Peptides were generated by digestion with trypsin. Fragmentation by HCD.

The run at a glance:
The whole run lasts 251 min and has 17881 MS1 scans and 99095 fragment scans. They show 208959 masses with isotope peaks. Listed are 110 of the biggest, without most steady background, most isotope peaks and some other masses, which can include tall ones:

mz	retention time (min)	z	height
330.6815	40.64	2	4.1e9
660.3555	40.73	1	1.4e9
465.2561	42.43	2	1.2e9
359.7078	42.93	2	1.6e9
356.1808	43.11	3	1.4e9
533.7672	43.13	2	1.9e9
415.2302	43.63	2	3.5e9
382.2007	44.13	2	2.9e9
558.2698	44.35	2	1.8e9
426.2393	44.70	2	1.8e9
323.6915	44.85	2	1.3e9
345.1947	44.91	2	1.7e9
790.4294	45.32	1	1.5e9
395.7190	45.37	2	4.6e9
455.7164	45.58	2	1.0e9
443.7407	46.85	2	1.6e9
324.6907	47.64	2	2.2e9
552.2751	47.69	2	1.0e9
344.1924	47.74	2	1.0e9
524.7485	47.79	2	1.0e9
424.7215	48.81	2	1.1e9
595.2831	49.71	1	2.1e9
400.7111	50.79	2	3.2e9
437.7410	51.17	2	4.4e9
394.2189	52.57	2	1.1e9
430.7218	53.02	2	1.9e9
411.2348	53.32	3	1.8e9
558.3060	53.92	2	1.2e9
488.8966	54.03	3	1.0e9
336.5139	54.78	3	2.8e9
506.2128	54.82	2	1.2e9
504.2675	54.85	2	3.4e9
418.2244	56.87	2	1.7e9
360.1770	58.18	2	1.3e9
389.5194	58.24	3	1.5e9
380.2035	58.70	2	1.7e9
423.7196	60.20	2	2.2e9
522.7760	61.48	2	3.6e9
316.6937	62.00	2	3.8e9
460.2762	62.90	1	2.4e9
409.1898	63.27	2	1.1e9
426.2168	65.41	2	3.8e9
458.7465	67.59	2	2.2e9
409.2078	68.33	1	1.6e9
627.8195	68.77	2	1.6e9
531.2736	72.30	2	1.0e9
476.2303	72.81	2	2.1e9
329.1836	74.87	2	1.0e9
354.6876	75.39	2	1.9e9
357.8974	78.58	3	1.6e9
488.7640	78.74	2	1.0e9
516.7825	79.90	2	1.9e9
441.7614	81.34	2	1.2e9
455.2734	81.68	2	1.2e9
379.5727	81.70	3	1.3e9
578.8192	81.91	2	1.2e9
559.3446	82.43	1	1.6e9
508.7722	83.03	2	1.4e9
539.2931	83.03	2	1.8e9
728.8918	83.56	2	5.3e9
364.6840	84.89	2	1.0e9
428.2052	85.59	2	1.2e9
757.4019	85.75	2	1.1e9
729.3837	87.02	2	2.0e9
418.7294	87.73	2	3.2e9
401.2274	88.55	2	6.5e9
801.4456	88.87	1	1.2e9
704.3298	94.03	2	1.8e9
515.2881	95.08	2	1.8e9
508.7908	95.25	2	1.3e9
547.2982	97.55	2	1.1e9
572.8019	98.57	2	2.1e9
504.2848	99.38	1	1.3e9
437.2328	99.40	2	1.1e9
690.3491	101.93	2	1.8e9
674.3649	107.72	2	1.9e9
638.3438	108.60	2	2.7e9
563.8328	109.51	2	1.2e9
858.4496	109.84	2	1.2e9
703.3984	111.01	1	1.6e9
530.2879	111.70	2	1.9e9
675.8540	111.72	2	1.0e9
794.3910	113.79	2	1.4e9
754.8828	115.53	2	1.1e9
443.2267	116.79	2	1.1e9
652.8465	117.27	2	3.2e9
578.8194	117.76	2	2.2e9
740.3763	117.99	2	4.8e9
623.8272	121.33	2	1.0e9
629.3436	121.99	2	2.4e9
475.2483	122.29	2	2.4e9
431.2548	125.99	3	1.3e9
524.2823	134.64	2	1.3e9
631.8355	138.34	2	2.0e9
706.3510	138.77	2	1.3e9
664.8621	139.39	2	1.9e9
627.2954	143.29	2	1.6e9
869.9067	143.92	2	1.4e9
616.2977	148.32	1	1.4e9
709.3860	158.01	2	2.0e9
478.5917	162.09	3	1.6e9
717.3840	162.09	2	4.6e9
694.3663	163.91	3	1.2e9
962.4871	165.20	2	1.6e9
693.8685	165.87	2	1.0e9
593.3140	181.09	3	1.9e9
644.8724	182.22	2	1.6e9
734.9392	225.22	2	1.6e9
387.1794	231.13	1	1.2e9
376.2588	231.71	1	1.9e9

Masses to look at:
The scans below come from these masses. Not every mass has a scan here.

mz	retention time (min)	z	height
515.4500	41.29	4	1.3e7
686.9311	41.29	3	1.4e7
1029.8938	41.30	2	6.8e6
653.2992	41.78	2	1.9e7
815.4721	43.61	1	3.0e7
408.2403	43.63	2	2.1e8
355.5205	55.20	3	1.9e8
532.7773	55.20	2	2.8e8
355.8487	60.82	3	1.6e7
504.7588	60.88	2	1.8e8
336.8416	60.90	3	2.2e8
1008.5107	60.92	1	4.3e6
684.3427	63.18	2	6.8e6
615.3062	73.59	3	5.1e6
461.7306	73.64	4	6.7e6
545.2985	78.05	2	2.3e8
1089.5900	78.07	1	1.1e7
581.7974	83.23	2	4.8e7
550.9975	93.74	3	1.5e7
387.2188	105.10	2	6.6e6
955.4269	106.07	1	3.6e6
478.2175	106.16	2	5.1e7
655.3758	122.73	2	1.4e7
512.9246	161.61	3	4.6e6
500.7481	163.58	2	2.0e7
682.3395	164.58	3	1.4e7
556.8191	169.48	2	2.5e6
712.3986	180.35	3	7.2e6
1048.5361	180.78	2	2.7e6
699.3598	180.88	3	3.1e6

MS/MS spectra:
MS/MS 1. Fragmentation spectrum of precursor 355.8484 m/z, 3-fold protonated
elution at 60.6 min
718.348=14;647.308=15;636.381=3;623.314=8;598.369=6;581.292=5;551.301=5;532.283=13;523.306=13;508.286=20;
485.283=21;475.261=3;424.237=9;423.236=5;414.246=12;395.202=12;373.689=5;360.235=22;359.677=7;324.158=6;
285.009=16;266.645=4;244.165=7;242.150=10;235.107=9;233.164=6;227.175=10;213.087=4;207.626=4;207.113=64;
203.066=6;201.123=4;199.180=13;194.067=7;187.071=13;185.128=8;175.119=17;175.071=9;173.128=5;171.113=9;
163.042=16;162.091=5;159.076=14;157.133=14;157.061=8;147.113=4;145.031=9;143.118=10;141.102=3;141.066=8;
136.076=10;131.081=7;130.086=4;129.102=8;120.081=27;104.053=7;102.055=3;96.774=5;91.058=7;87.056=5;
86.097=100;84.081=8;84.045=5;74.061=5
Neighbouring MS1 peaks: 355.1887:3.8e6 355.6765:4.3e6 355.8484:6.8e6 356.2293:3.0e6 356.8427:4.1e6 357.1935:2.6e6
Rank 1: SFIADGNK[Carboxymethyl]R (likely)
Annotated peaks:
L/I immonium: 86.097
N immonium: 87.056
F immonium: 120.081
y1+: 175.119
a2+: 207.113
b2+: 235.107
y4++: 266.645
y5++: 324.158
y6++: 359.677
y3+: 475.261
y4+: 532.283
y5+: 647.308
y6+: 718.348

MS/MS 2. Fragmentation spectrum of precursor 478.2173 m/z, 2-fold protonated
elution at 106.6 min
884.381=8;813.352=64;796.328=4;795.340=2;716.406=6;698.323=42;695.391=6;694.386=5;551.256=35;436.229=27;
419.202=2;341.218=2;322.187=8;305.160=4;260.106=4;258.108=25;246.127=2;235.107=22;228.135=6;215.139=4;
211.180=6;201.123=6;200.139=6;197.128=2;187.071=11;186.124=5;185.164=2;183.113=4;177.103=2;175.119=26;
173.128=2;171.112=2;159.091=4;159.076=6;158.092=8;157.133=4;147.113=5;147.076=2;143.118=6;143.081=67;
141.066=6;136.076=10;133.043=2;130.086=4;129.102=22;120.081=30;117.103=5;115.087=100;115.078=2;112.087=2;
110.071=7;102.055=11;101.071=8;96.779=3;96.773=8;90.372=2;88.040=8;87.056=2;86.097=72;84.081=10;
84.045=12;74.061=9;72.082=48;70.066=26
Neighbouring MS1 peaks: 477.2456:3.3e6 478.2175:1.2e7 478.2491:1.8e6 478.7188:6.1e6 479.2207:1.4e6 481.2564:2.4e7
Rank 1: AADFDNFR (confident)
Annotated peaks:
N immonium: 87.056
D immonium: 88.040
R-NH3 immonium: 112.087
a2+: 115.087
F immonium: 120.081
b2+: 143.081
y1-NH3+: 158.092
AD-CO internal: 159.076
y1+: 175.119
AD internal: 187.071
b3+: 258.108
y2-NH3+: 305.160
y2+: 322.187
y3-NH3+: 419.202
y3+: 436.229
y4+: 551.256
y5+: 698.323
y6-H2O+: 795.340
y6-NH3+: 796.328
y6+: 813.352
y7+: 884.381

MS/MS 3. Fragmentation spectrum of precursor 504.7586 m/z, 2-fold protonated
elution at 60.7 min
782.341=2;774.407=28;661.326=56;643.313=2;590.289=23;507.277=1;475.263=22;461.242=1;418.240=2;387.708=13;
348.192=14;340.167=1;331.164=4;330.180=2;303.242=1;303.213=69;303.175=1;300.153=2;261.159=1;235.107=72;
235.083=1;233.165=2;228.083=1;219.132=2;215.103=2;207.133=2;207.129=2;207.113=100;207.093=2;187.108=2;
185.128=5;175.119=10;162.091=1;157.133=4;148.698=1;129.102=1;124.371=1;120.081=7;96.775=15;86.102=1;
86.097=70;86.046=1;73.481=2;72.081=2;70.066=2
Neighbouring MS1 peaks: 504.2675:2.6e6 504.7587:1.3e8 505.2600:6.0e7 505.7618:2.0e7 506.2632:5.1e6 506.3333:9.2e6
Rank 1: SFIADGN[Deamidated]KR (confident)
Annotated peaks:
L/I immonium: 86.097
F immonium: 120.081
IA-CO internal: 157.133
y1+: 175.119
IA internal: 185.128
a2+: 207.113
FI-CO internal: 233.165
b2+: 235.107
FI internal: 261.159
IAD internal: 300.153
y2+: 303.213
b3-H2O+: 330.180
y6++: 331.164
b3+: 348.192
y7++: 387.708
y3+: 418.240
y8++: 461.242
y4+: 475.263
y5+: 590.289
y6-H2O+: 643.313
y6+: 661.326
y7+: 774.407

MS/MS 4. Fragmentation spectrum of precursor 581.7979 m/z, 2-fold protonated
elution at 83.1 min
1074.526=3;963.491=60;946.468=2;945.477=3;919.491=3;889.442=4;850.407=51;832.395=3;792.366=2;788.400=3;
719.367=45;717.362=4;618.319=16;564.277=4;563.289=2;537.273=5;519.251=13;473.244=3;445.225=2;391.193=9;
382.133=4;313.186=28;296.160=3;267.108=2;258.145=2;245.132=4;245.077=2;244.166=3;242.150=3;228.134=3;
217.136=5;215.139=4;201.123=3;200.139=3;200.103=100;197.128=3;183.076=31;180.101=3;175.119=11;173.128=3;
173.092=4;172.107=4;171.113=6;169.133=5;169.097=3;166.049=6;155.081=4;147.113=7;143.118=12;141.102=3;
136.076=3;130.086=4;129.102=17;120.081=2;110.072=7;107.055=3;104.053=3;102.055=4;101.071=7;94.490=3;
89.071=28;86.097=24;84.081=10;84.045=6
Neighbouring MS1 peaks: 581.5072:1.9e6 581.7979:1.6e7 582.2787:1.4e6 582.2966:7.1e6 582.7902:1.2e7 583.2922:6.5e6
Rank 1: AQLMTVQSER (confident)
Annotated peaks:
E-H2O immonium: 84.045
L/I immonium: 86.097
Q immonium: 101.071
E immonium: 102.055
M immonium: 104.053
a2+: 172.107
TV-CO internal: 173.128
y1+: 175.119
b2-NH3+: 183.076
b2+: 200.103
VQ-CO internal: 200.139
TV internal: 201.123
LM-CO internal: 217.136
VQ internal: 228.134
QL internal: 242.150
LM internal: 245.132
b3-NH3+: 296.160
b3+: 313.186
y3+: 391.193
y8-H2O++: 473.244
y4+: 519.251
y9-H2O++: 537.273
y5+: 618.319
y6+: 719.367
y7-H2O+: 832.395
y7+: 850.407
y8-H2O+: 945.477
y8-NH3+: 946.468
y8+: 963.491
y9-NH3+: 1074.526

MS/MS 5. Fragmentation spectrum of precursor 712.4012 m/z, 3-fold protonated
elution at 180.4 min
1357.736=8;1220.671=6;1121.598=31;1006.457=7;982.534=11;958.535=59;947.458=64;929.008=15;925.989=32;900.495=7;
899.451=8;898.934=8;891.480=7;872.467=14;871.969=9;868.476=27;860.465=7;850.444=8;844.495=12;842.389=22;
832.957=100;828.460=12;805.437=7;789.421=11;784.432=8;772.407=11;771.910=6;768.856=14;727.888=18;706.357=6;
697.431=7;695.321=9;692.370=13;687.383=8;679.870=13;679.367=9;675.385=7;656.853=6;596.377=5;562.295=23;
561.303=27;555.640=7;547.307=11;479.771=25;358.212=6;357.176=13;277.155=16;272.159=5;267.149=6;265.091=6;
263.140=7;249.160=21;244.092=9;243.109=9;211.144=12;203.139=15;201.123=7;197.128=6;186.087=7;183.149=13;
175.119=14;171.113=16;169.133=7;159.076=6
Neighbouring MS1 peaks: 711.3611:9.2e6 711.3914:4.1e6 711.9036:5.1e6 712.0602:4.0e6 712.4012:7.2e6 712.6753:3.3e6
Rank 1: GLLDAPIAASGAQLIAPERDR at M+1 (probable)
Annotated peaks:
b2+: 171.113
y1+: 175.119
y12++: 656.853
y13++: 692.370
y14++: 727.888
y15++: 784.432
y16++: 832.957
y17++: 868.476
y18++: 925.989
y19++: 982.534

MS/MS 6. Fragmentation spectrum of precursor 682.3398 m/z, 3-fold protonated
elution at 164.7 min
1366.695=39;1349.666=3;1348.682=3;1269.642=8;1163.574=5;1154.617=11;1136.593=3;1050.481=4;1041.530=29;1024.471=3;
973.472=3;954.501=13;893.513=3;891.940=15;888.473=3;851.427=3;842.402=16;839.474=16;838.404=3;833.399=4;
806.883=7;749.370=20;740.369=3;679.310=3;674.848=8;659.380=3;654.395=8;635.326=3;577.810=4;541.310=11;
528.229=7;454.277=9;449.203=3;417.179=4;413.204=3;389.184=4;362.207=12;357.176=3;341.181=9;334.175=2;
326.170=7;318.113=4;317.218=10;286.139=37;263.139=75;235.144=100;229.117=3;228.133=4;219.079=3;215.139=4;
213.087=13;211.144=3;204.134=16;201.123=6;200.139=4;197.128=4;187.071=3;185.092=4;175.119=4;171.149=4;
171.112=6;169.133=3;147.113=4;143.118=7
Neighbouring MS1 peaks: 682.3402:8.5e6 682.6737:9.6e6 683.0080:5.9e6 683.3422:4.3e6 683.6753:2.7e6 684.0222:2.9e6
Rank 1: VYVADMPDLSDGQLSHIGK (confident)
Annotated peaks:
VA-CO internal: 143.118
y1+: 147.113
VA internal: 171.112
PD-CO internal: 185.092
AD internal: 187.071
LS internal: 201.123
y2+: 204.134
PD internal: 213.087
DL internal: 229.117
a2+: 235.144
b2+: 263.139
VAD internal: 286.139
y3+: 317.218
ADM internal: 318.113
PDL internal: 326.170
YVA internal: 334.175
b3+: 362.207
PDLS internal: 413.204
VADM internal: 417.179
YVAD internal: 449.203
y4+: 454.277
PDLSD internal: 528.229
y5+: 541.310
y11++: 577.810
y12++: 635.326
y6+: 654.395
y13-H2O++: 674.848
b6+: 679.310
y14-H2O++: 740.369
y14++: 749.370
y15++: 806.883
y16-H2O++: 833.399
y8+: 839.474
y16++: 842.402
y17++: 891.940
y9+: 954.501
y18++: 973.472
y10+: 1041.530
y11+: 1154.617
y12+: 1269.642
y13-H2O+: 1348.682
y13-NH3+: 1349.666
y13+: 1366.695

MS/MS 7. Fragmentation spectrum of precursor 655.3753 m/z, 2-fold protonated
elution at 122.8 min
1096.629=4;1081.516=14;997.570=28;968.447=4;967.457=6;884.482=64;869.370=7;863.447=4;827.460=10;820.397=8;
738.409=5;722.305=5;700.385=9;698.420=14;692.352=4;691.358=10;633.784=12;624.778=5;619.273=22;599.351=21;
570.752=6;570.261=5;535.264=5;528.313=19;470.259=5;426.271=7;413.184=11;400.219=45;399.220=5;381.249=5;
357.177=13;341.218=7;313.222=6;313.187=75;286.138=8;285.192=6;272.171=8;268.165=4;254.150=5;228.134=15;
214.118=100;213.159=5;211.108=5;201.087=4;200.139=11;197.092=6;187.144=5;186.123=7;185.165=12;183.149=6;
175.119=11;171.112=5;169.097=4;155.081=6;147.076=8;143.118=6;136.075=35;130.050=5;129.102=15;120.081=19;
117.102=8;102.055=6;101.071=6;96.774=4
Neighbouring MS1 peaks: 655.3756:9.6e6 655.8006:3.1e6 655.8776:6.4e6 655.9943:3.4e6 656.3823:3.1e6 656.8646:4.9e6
Rank 1: VNVIGEVAKPGVQ (confident)
Annotated peaks:
Q immonium: 101.071
E immonium: 102.055
y1-NH3+: 130.050
IG-CO internal: 143.118
y1+: 147.076
PG internal: 155.081
IG internal: 171.112
VI-CO internal: 185.165
a2+: 186.123
b2-NH3+: 197.092
AK internal: 200.139
VI internal: 213.159
b2+: 214.118
y2-H2O+: 228.134
PGV internal: 254.150
a3+: 285.192
y3-NH3+: 286.138
b3+: 313.187
GEVA internal: 357.177
y4+: 400.219
b4+: 426.271
y5+: 528.313
y6+: 599.351
y7+: 698.420
y8+: 827.460
y9+: 884.482
y10+: 997.570
y11+: 1096.629

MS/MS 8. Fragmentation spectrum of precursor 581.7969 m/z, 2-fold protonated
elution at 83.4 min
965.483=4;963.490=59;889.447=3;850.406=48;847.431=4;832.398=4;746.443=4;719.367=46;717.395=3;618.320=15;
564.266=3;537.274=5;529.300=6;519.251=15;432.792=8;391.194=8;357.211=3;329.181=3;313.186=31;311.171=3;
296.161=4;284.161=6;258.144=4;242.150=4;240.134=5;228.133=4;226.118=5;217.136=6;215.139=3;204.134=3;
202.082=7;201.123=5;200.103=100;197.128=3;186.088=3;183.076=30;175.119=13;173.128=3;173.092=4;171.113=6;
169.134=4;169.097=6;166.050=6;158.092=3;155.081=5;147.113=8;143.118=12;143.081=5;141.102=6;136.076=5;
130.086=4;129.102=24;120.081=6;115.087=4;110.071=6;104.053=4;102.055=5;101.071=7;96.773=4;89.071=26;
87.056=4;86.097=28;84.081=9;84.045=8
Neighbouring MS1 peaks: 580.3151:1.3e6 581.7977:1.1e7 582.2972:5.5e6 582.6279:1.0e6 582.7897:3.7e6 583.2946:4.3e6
Same precursor as scan 4 and at about the same time. Shared peaks include scan 4's b3+, y1+, y3+, y4+, y5+, y6+, y7+ and y8+.
Rank 1: AQLMTVQSER (confident)
Annotated peaks:
E-H2O immonium: 84.045
L/I immonium: 86.097
Q immonium: 101.071
E immonium: 102.055
M immonium: 104.053
y1-NH3+: 158.092
TV-CO internal: 173.128
y1+: 175.119
b2-NH3+: 183.076
b2+: 200.103
TV internal: 201.123
VQ internal: 228.133
QL internal: 242.150
b3-NH3+: 296.161
TVQ-H2O internal: 311.171
b3+: 313.186
TVQ internal: 329.181
y3+: 391.194
y4+: 519.251
y9-H2O++: 537.274
y5+: 618.320
y6+: 719.367
y7-H2O+: 832.398
y7+: 850.406
y8+: 963.490

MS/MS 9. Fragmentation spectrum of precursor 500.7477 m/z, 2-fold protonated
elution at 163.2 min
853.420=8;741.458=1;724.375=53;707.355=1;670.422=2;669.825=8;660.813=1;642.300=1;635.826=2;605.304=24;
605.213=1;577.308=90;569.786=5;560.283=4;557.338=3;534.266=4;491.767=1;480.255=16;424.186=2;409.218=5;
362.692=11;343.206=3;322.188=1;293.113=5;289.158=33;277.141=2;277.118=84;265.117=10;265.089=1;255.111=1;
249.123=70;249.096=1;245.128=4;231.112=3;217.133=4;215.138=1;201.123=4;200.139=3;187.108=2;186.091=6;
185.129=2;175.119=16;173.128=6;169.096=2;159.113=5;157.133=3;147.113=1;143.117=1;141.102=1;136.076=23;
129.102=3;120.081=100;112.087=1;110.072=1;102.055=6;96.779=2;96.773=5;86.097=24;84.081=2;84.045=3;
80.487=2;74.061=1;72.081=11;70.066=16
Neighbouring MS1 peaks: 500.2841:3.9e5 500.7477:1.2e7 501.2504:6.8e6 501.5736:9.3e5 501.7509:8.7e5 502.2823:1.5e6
Rank 1: FEFPASFR (confident)
Annotated peaks:
P immonium: 70.066
E-H2O immonium: 84.045
E immonium: 102.055
R-NH3 immonium: 112.087
F immonium: 120.081
PA-CO internal: 141.102
PA internal: 169.096
y1+: 175.119
FP-CO internal: 217.133
FP internal: 245.128
a2+: 249.123
b2+: 277.118
y5++: 289.158
y2+: 322.188
y6++: 362.692
y3+: 409.218
b3+: 424.186
y4+: 480.255
y5-NH3+: 560.283
y5+: 577.308
y6-NH3+: 707.355
y6+: 724.375
y7+: 853.420

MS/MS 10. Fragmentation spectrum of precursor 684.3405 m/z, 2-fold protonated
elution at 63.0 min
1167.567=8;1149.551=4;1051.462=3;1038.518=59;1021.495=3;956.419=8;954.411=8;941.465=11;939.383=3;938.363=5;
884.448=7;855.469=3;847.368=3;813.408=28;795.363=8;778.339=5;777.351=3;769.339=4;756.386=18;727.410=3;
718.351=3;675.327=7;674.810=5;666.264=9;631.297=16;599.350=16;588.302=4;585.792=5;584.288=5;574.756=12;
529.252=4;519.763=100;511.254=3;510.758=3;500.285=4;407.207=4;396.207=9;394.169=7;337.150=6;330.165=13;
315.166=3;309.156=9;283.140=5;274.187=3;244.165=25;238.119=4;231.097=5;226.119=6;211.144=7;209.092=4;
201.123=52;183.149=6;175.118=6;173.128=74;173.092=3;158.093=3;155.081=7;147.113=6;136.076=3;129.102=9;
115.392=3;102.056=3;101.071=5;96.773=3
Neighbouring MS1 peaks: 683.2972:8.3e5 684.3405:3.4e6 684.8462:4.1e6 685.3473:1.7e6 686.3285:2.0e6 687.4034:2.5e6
Rank 1: TVEPGAGPANTEPK (confident)
Annotated peaks:
E immonium: 102.056
y1-H2O+: 129.102
y1+: 147.113
PG internal: 155.081
a2+: 173.128
b2+: 201.123
PGA internal: 226.119
TE internal: 231.097
y2+: 244.165
PAN internal: 283.140
b3+: 330.165
y8++: 407.207
y11-H2O++: 510.758
y11-NH3++: 511.254
y11++: 519.763
y12++: 584.288
y5+: 588.302
y7+: 756.386
y8+: 813.408
y9+: 884.448
y10+: 941.465
y11-NH3+: 1021.495
y11+: 1038.518
y12-H2O+: 1149.551
y12+: 1167.567

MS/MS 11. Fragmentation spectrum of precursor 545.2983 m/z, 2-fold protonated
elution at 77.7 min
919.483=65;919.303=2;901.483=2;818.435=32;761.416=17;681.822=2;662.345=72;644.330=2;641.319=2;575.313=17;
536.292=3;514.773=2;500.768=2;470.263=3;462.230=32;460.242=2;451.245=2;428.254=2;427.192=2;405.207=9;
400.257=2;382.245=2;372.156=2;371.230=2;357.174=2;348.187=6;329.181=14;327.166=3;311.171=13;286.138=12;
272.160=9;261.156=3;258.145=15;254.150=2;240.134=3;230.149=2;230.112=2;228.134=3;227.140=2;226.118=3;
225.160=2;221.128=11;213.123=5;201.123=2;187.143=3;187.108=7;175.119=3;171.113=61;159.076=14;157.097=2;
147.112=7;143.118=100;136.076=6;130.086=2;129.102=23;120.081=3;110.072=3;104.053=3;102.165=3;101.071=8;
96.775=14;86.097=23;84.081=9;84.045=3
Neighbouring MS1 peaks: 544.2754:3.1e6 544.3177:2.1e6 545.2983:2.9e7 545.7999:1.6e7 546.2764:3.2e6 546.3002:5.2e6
Rank 1: AVTGVSLGGSNK (confident)
Annotated peaks:
K-NH3 immonium: 84.081
L/I immonium: 86.097
y1-H2O+: 129.102
y1-NH3+: 130.086
a2+: 143.118
y1+: 147.112
GV internal: 157.097
TG internal: 159.076
b2+: 171.113
VS internal: 187.108
VT internal: 201.123
LGG internal: 228.134
VTG-H2O internal: 240.134
b3-H2O+: 254.150
VTG internal: 258.145
y2+: 261.156
b3+: 272.160
b4-H2O+: 311.171
b4+: 329.181
y3+: 348.187
a5+: 400.257
y4+: 405.207
b5+: 428.254
y10-H2O++: 451.245
y10++: 460.242
y5+: 462.230
y11-H2O++: 500.768
p-H2O++: 536.292
y6+: 575.313
y7-H2O+: 644.330
y7+: 662.345
y8+: 761.416
y9+: 818.435
y10+: 919.483

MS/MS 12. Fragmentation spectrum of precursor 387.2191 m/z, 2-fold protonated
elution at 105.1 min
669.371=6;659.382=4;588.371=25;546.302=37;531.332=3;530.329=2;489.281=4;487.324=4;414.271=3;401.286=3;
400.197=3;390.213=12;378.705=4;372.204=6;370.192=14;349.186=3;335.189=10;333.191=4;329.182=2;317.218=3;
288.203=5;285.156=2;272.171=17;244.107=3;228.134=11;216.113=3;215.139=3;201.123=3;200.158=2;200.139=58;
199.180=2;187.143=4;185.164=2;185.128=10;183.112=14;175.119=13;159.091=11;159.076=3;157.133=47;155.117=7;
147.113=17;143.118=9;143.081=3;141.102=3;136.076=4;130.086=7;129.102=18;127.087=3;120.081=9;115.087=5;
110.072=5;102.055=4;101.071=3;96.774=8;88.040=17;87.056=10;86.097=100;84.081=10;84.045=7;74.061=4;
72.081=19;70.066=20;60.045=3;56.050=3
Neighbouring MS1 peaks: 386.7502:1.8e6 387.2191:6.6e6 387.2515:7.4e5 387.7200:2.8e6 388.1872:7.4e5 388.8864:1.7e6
Rank 1: NLGVGWK (confident)
Annotated peaks:
V immonium: 72.081
K-NH3 immonium: 84.081
L/I immonium: 86.097
a1+: 87.056
y1-H2O+: 129.102
y1-NH3+: 130.086
y1+: 147.113
W immonium: 159.091
a2+: 200.139
GW-CO internal: 216.113
b2+: 228.134
GW internal: 244.107
b3+: 285.156
y2+: 333.191
y3-H2O+: 372.204
p-NH3++: 378.705
y3+: 390.213
GVGW internal: 400.197
y4+: 489.281
y5+: 546.302
y6+: 659.382

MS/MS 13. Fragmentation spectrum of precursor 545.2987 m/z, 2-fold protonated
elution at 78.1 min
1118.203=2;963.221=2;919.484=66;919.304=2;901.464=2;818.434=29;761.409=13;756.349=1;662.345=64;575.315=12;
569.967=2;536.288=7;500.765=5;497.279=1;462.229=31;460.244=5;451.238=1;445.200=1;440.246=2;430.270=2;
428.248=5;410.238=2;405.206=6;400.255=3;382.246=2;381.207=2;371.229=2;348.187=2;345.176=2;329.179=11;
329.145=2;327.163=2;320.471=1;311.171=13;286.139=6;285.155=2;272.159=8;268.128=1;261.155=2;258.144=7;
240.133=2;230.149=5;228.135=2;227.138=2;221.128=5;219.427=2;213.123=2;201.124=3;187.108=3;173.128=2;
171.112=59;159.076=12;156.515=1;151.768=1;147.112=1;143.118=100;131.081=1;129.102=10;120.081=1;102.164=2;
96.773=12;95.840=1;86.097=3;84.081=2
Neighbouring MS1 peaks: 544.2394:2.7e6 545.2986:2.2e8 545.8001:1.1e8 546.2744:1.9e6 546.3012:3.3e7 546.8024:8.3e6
Same precursor as scan 11 and at about the same time. The peaks in common include scan 11's y4+, y5+, y6+, y7+, y8+, y9+, y10+ and y10++.
Rank 1: AVTGVSLGGSNK (confident)
Annotated peaks:
K-NH3 immonium: 84.081
L/I immonium: 86.097
y1-H2O+: 129.102
TG-CO internal: 131.081
a2+: 143.118
y1+: 147.112
TG internal: 159.076
b2+: 171.112
VT-CO internal: 173.128
VS internal: 187.108
VT internal: 201.124
LGG internal: 228.135
VTG-H2O internal: 240.133
VTG internal: 258.144
y2+: 261.155
b3+: 272.159
b4-H2O+: 311.171
b4+: 329.179
TGVS internal: 345.176
y3+: 348.187
y8++: 381.207
a5+: 400.255
y4+: 405.206
b5-H2O+: 410.238
b5+: 428.248
y5-NH3+: 445.200
y10-H2O++: 451.238
y10++: 460.244
y5+: 462.229
p-H2O++: 536.288
y6+: 575.315
y7+: 662.345
y8+: 761.409
y9+: 818.434
y10-H2O+: 901.464
y10+: 919.484

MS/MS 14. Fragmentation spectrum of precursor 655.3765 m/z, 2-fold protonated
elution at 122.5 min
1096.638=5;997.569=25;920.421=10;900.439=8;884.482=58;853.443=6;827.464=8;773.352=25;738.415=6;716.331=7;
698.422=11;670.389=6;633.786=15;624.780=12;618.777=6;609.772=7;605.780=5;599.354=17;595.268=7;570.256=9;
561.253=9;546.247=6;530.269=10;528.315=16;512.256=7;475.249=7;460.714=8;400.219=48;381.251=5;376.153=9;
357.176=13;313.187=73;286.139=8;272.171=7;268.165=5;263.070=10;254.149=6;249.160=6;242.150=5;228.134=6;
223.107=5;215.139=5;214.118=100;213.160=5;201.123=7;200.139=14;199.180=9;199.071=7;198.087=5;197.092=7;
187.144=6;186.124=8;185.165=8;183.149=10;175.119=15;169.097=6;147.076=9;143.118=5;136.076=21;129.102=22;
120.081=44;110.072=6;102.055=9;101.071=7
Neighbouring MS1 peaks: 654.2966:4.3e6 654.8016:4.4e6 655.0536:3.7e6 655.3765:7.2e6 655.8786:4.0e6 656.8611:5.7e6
The same precursor as scan 7 and at about the same time. Shared peaks include scan 7's y4+, y5+, y6+, y7+, y8+, y9+, y10+ and y11+.
Rank 1: VNVIGEVAKPGVQ (confident)
Annotated peaks:
Q immonium: 101.071
E immonium: 102.055
y1+: 147.076
VI-CO internal: 185.165
a2+: 186.124
b2-NH3+: 197.092
AK internal: 200.139
VI internal: 213.160
b2+: 214.118
y2-H2O+: 228.134
PGV internal: 254.149
y3-NH3+: 286.139
b3+: 313.187
GEVA internal: 357.176
y4+: 400.219
y5+: 528.315
y6+: 599.354
y7+: 698.422
y8+: 827.464
y9+: 884.482
y10+: 997.569
y11+: 1096.638

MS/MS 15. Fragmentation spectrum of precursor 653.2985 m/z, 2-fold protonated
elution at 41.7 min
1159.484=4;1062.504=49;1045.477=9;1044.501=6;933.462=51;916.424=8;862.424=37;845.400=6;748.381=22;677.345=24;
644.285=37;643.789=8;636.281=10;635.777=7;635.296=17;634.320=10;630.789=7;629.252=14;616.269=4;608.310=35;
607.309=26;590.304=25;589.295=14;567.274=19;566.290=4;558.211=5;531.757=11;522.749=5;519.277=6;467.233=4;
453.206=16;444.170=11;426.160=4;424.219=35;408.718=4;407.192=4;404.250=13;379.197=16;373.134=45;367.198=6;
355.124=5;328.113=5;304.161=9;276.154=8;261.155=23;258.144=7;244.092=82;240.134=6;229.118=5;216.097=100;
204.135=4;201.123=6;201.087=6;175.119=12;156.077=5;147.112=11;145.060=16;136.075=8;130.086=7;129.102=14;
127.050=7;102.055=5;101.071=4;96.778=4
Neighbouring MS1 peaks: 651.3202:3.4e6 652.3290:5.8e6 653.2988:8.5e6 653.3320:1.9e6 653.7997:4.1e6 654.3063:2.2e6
Rank 1: [Carbamidomethyl]-DAEANASADKEK (possible); or D[Carbamidomethyl]AEANASADKEK (unlikely)
The site of the modification is ambiguous.
Annotated peaks, taking the likeliest candidate:
E immonium: 102.055
y1-H2O+: 129.102
y1-NH3+: 130.086
a1+: 145.060
y1+: 147.112
AE internal: 201.087
a2+: 216.097
b2+: 244.092
y2-H2O+: 258.144
y2+: 276.154
b3-H2O+: 355.124
b3+: 373.134
y3+: 404.250
b4-H2O+: 426.160
b4+: 444.170
y9++: 467.233
y4+: 519.277
y10-H2O++: 522.749
y10++: 531.757
b5+: 558.211
y11++: 567.274
b6+: 629.252
y6+: 677.345
y7+: 748.381
y8-NH3+: 845.400
y8+: 862.424
y9+: 933.462
y10-H2O+: 1044.501
y10-NH3+: 1045.477
y10+: 1062.504
b11+: 1159.484

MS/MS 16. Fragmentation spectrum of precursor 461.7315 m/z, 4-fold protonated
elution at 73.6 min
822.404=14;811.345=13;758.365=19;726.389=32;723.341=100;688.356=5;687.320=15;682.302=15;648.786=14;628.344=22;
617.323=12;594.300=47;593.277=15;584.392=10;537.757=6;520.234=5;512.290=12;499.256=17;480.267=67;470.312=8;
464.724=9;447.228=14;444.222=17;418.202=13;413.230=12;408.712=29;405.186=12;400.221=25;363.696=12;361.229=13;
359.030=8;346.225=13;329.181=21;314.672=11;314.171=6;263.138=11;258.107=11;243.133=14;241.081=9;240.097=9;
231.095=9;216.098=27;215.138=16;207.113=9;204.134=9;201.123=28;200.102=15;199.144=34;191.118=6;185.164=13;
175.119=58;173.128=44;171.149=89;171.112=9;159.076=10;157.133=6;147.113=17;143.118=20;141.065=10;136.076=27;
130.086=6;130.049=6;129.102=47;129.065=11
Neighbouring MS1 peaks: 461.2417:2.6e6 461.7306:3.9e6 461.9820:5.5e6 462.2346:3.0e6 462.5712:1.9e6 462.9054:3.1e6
Rank 1: TVQALEQEQEAHPAHR (confident)
Annotated peaks:
a2+: 173.128
y1+: 175.119
b2+: 201.123
ALE internal: 314.171
b3+: 329.181
b4+: 400.221
y8-NH3++: 464.724
y4+: 480.267
y9++: 537.757
y10-NH3++: 593.277
y5+: 617.323
y6+: 688.356
y13++: 758.365
y14++: 822.404

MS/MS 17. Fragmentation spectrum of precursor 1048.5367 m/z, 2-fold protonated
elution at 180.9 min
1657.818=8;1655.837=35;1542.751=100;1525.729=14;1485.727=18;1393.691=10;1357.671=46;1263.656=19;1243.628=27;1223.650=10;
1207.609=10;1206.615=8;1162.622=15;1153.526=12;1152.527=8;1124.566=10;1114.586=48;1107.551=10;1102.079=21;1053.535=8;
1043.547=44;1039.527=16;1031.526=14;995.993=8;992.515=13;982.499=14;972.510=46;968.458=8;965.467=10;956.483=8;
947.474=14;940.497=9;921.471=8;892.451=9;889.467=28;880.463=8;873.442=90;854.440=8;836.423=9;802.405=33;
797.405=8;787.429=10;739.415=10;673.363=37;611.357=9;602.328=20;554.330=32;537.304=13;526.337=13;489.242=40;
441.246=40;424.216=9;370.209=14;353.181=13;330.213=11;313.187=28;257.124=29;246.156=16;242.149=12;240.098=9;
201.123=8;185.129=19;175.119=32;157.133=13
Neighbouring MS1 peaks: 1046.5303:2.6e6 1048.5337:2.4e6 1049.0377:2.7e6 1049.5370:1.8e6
Rank 1: ALQQLGQNEAAVAEAINEAR (confident)
Annotated peaks:
a2+: 157.133
y1+: 175.119
b2+: 185.129
LQ internal: 242.149
y2+: 246.156
QQ internal: 257.124
b3+: 313.187
LQQ internal: 370.209
b4-NH3+: 424.216
b4+: 441.246
y4+: 489.242
a5+: 526.337
b5-NH3+: 537.304
b5+: 554.330
y5+: 602.328
b6+: 611.357
y6+: 673.363
b7+: 739.415
y7+: 802.405
b8-NH3+: 836.423
y8+: 873.442
y17++: 892.451
y18-H2O++: 947.474
y18++: 956.483
b9-NH3+: 965.467
y9+: 972.510
b9+: 982.499
p-H2O++: 1039.527
y10+: 1043.547
b10+: 1053.535
b11-NH3+: 1107.551
y11+: 1114.586
b11+: 1124.566
b12-NH3+: 1206.615
b12-NH3+ isotope: 1207.609
y12+: 1243.628
y13+: 1357.671
y14+: 1485.727
y15-NH3+: 1525.729
y15+: 1542.751
y16+: 1655.837

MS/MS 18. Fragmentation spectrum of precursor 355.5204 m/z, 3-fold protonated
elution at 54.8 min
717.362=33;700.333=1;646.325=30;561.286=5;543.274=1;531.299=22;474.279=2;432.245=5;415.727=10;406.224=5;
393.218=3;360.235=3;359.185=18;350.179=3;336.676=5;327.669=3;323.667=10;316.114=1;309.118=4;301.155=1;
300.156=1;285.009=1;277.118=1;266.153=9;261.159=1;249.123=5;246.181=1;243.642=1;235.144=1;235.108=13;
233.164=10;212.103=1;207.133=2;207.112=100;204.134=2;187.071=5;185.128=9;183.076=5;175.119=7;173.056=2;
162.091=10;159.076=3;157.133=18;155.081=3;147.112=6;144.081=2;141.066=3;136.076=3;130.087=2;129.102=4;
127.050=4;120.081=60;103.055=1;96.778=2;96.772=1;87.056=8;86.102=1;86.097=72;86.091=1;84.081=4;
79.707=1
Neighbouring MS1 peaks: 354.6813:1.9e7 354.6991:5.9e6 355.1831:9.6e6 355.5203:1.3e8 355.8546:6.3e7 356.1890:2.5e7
Compared with scan 3, this peptide measures about 56.04 Da heavier. Recurring here: that scan's b2+ and y1+. Moved by the same mass, divided by the ion's charge: that scan's y3+ to 474.279, y4+ to 531.299, y5+ to 646.325, y6+ to 717.362, y6++ to 359.185.
Rank 1: SFIADGNK[Carbamidomethyl]R (probable)
Annotated peaks:
L/I immonium: 86.097
N immonium: 87.056
F immonium: 120.081
IA-CO internal: 157.133
AD-CO internal: 159.076
DG internal: 173.056
y1+: 175.119
IA internal: 185.128
AD internal: 187.071
a2+: 207.112
FI-CO internal: 233.164
b2+: 235.108
FI internal: 261.159
y4++: 266.153
IAD internal: 300.156
y5++: 323.667
y6-H2O++: 350.179
y6++: 359.185
y2+: 360.235
y7++: 415.727
y3+: 474.279
y4+: 531.299
y5+: 646.325
y6-NH3+: 700.333
y6+: 717.362

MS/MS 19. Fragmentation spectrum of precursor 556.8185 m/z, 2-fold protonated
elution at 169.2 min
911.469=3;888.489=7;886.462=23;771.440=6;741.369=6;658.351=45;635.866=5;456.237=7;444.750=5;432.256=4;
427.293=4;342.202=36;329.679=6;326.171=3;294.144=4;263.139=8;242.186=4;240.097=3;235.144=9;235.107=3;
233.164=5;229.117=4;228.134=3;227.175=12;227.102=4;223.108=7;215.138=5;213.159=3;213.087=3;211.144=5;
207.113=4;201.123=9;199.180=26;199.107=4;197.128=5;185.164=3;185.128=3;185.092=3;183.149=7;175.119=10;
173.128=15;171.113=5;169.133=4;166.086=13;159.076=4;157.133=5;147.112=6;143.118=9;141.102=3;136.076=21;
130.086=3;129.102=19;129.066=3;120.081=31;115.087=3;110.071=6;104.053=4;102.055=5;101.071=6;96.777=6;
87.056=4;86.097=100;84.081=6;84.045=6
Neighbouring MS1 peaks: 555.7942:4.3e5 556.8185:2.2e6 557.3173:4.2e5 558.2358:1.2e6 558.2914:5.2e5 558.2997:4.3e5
Rank 1: LLDLPELSGR (confident)
Annotated peaks:
E-H2O immonium: 84.045
L/I immonium: 86.097
E immonium: 102.055
LS-CO internal: 173.128
y1+: 175.119
LP-CO internal: 183.149
PE-CO internal: 199.107
a2+: 199.180
LS internal: 201.123
LP internal: 211.144
PE internal: 227.102
b2+: 227.175
LD internal: 229.117
DLP internal: 326.171
y6++: 329.679
b3+: 342.202
y4+: 432.256
y6+: 658.351
y7+: 771.440
y8+: 886.462

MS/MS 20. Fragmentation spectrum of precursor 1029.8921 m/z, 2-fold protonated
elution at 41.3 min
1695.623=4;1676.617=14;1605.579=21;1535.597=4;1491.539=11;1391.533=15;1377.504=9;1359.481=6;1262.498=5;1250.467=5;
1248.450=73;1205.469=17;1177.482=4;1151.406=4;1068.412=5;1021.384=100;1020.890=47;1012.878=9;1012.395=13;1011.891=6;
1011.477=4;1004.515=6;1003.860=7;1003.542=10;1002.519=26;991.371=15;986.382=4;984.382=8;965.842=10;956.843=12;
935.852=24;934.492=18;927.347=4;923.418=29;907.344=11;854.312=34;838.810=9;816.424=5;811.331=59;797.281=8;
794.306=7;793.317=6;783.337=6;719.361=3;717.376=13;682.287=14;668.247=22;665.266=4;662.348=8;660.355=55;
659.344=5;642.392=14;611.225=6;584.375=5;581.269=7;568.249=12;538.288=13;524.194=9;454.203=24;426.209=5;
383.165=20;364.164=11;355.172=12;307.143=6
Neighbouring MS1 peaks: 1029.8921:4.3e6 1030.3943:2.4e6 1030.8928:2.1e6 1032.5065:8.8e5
Rank 1: STGHANNEPC[Carbamidomethyl]HGEGSC[Carbamidomethyl]GC[Carbamidomethyl]K (confident)
Annotated peaks:
y2+: 307.143
a4+: 355.172
y3+: 364.164
b4+: 383.165
a5+: 426.209
b5+: 454.203
y4+: 524.194
b6+: 568.249
y5+: 611.225
b7-NH3+: 665.266
y6+: 668.247
b7+: 682.287
a8+: 783.337
b8-H2O+: 793.317
b8-NH3+: 794.306
y7+: 797.281
b8+: 811.331
y15++: 838.810
y8+: 854.312
y16++: 907.344
y17-NH3++: 927.347
y17++: 935.852
b18++: 956.843
y18++: 986.382
y9+: 991.371
p-H2O++: 1020.890
p-NH3++: 1021.384
b10+: 1068.412
y10+: 1151.406
a11+: 1177.482
b11+: 1205.469
y11+: 1248.450
b12+: 1262.498
y12-H2O+: 1359.481
y12+: 1377.504
b13+: 1391.533
y13+: 1491.539
b15+: 1535.597
y14+: 1605.579
y15+: 1676.617
b16+: 1695.623

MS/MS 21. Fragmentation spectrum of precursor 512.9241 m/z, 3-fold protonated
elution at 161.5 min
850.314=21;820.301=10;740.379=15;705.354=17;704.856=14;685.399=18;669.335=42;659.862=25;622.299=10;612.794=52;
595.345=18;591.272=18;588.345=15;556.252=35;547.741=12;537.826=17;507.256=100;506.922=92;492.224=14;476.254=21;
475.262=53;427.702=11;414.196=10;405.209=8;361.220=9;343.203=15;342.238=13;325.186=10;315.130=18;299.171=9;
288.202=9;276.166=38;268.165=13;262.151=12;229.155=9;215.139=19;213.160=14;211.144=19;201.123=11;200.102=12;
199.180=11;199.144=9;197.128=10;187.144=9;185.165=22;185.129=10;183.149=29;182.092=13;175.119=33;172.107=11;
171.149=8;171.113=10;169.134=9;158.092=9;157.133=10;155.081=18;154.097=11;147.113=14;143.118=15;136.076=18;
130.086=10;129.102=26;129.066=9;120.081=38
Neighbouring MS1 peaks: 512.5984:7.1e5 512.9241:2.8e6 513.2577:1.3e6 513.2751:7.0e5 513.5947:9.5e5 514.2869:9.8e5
Rank 1: QAILQELQDAETR + a sodium ion in place of a proton (+21.982 Da) (site open) (probable)
Annotated peaks:
AI-CO internal: 157.133
y1-NH3+: 158.092
a2+: 172.107
y1+: 175.119
b2-H2O+: 182.092
AI internal: 185.129
b2+: 200.102
y2+: 276.166
QDA internal: 315.130
y3+: 405.209
y8++: 492.224
p-H2O+++: 506.922
p-H2O+++ isotope: 507.256
y9-NH3++: 547.741
y9++: 556.252
y5+: 591.272
y10++: 612.794
y11++: 669.335
y12++: 704.856
b6+: 705.354

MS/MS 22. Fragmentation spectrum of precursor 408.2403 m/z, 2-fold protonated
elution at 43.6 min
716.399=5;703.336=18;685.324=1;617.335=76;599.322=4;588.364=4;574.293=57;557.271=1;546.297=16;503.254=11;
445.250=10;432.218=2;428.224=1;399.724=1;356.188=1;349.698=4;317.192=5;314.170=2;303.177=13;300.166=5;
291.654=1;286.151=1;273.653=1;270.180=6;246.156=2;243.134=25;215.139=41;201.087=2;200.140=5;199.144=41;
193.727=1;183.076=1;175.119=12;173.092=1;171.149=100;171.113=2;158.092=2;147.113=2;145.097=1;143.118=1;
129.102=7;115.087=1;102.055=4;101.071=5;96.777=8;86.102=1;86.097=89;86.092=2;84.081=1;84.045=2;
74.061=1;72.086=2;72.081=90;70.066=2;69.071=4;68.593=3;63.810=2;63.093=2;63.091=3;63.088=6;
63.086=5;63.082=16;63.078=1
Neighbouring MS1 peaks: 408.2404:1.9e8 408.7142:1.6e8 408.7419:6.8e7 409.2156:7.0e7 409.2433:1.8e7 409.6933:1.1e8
Rank 1: VVATQAAR (confident)
Annotated peaks:
V immonium: 72.081
T immonium: 74.061
Q-NH3 immonium: 84.045
Q immonium: 101.071
VA-CO internal: 143.118
AT-CO internal: 145.097
y1-NH3+: 158.092
VA internal: 171.113
a2+: 171.149
AT internal: 173.092
y1+: 175.119
b2+: 199.144
y2+: 246.156
b3+: 270.180
y5++: 273.653
y3-NH3+: 300.166
y3+: 317.192
y7-H2O++: 349.698
p-NH3++: 399.724
y4-NH3+: 428.224
y4+: 445.250
y5+: 546.297
y6-H2O+: 599.322
y6+: 617.335
y7+: 716.399

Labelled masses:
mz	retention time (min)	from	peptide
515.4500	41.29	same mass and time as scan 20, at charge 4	STGHANNEPC[Carbamidomethyl]HGEGSC[Carbamidomethyl]GC[Carbamidomethyl]K
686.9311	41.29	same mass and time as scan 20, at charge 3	STGHANNEPC[Carbamidomethyl]HGEGSC[Carbamidomethyl]GC[Carbamidomethyl]K
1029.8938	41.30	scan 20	STGHANNEPC[Carbamidomethyl]HGEGSC[Carbamidomethyl]GC[Carbamidomethyl]K
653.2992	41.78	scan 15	[Carbamidomethyl]-DAEANASADKEK (site uncertain)
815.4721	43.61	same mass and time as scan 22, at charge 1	VVATQAAR
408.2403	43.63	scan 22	VVATQAAR
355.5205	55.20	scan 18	SFIADGNK[Carbamidomethyl]R
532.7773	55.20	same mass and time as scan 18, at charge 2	SFIADGNK[Carbamidomethyl]R
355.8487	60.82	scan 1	SFIADGNK[Carboxymethyl]R (uncertain)
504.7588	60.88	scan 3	SFIADGN[Deamidated]KR
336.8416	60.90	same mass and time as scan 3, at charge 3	SFIADGN[Deamidated]KR
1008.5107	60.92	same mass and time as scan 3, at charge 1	SFIADGN[Deamidated]KR
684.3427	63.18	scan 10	TVEPGAGPANTEPK
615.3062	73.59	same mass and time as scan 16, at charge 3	TVQALEQEQEAHPAHR
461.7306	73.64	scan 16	TVQALEQEQEAHPAHR
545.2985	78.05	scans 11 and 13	AVTGVSLGGSNK
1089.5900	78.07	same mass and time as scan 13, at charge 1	AVTGVSLGGSNK
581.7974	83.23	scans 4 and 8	AQLMTVQSER
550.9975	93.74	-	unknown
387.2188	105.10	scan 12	NLGVGWK
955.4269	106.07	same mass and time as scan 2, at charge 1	AADFDNFR
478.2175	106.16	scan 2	AADFDNFR
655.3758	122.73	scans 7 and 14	VNVIGEVAKPGVQ
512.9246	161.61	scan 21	QAILQELQDAETR plus a sodium ion in place of a proton (+21.982 Da), site not determined
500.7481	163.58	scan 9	FEFPASFR
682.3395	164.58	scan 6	VYVADMPDLSDGQLSHIGK
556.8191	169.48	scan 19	LLDLPELSGR
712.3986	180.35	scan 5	GLLDAPIAASGAQLIAPERDR at M+1
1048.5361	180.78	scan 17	ALQQLGQNEAAVAEAINEAR
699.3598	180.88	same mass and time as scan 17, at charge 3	ALQQLGQNEAAVAEAINEAR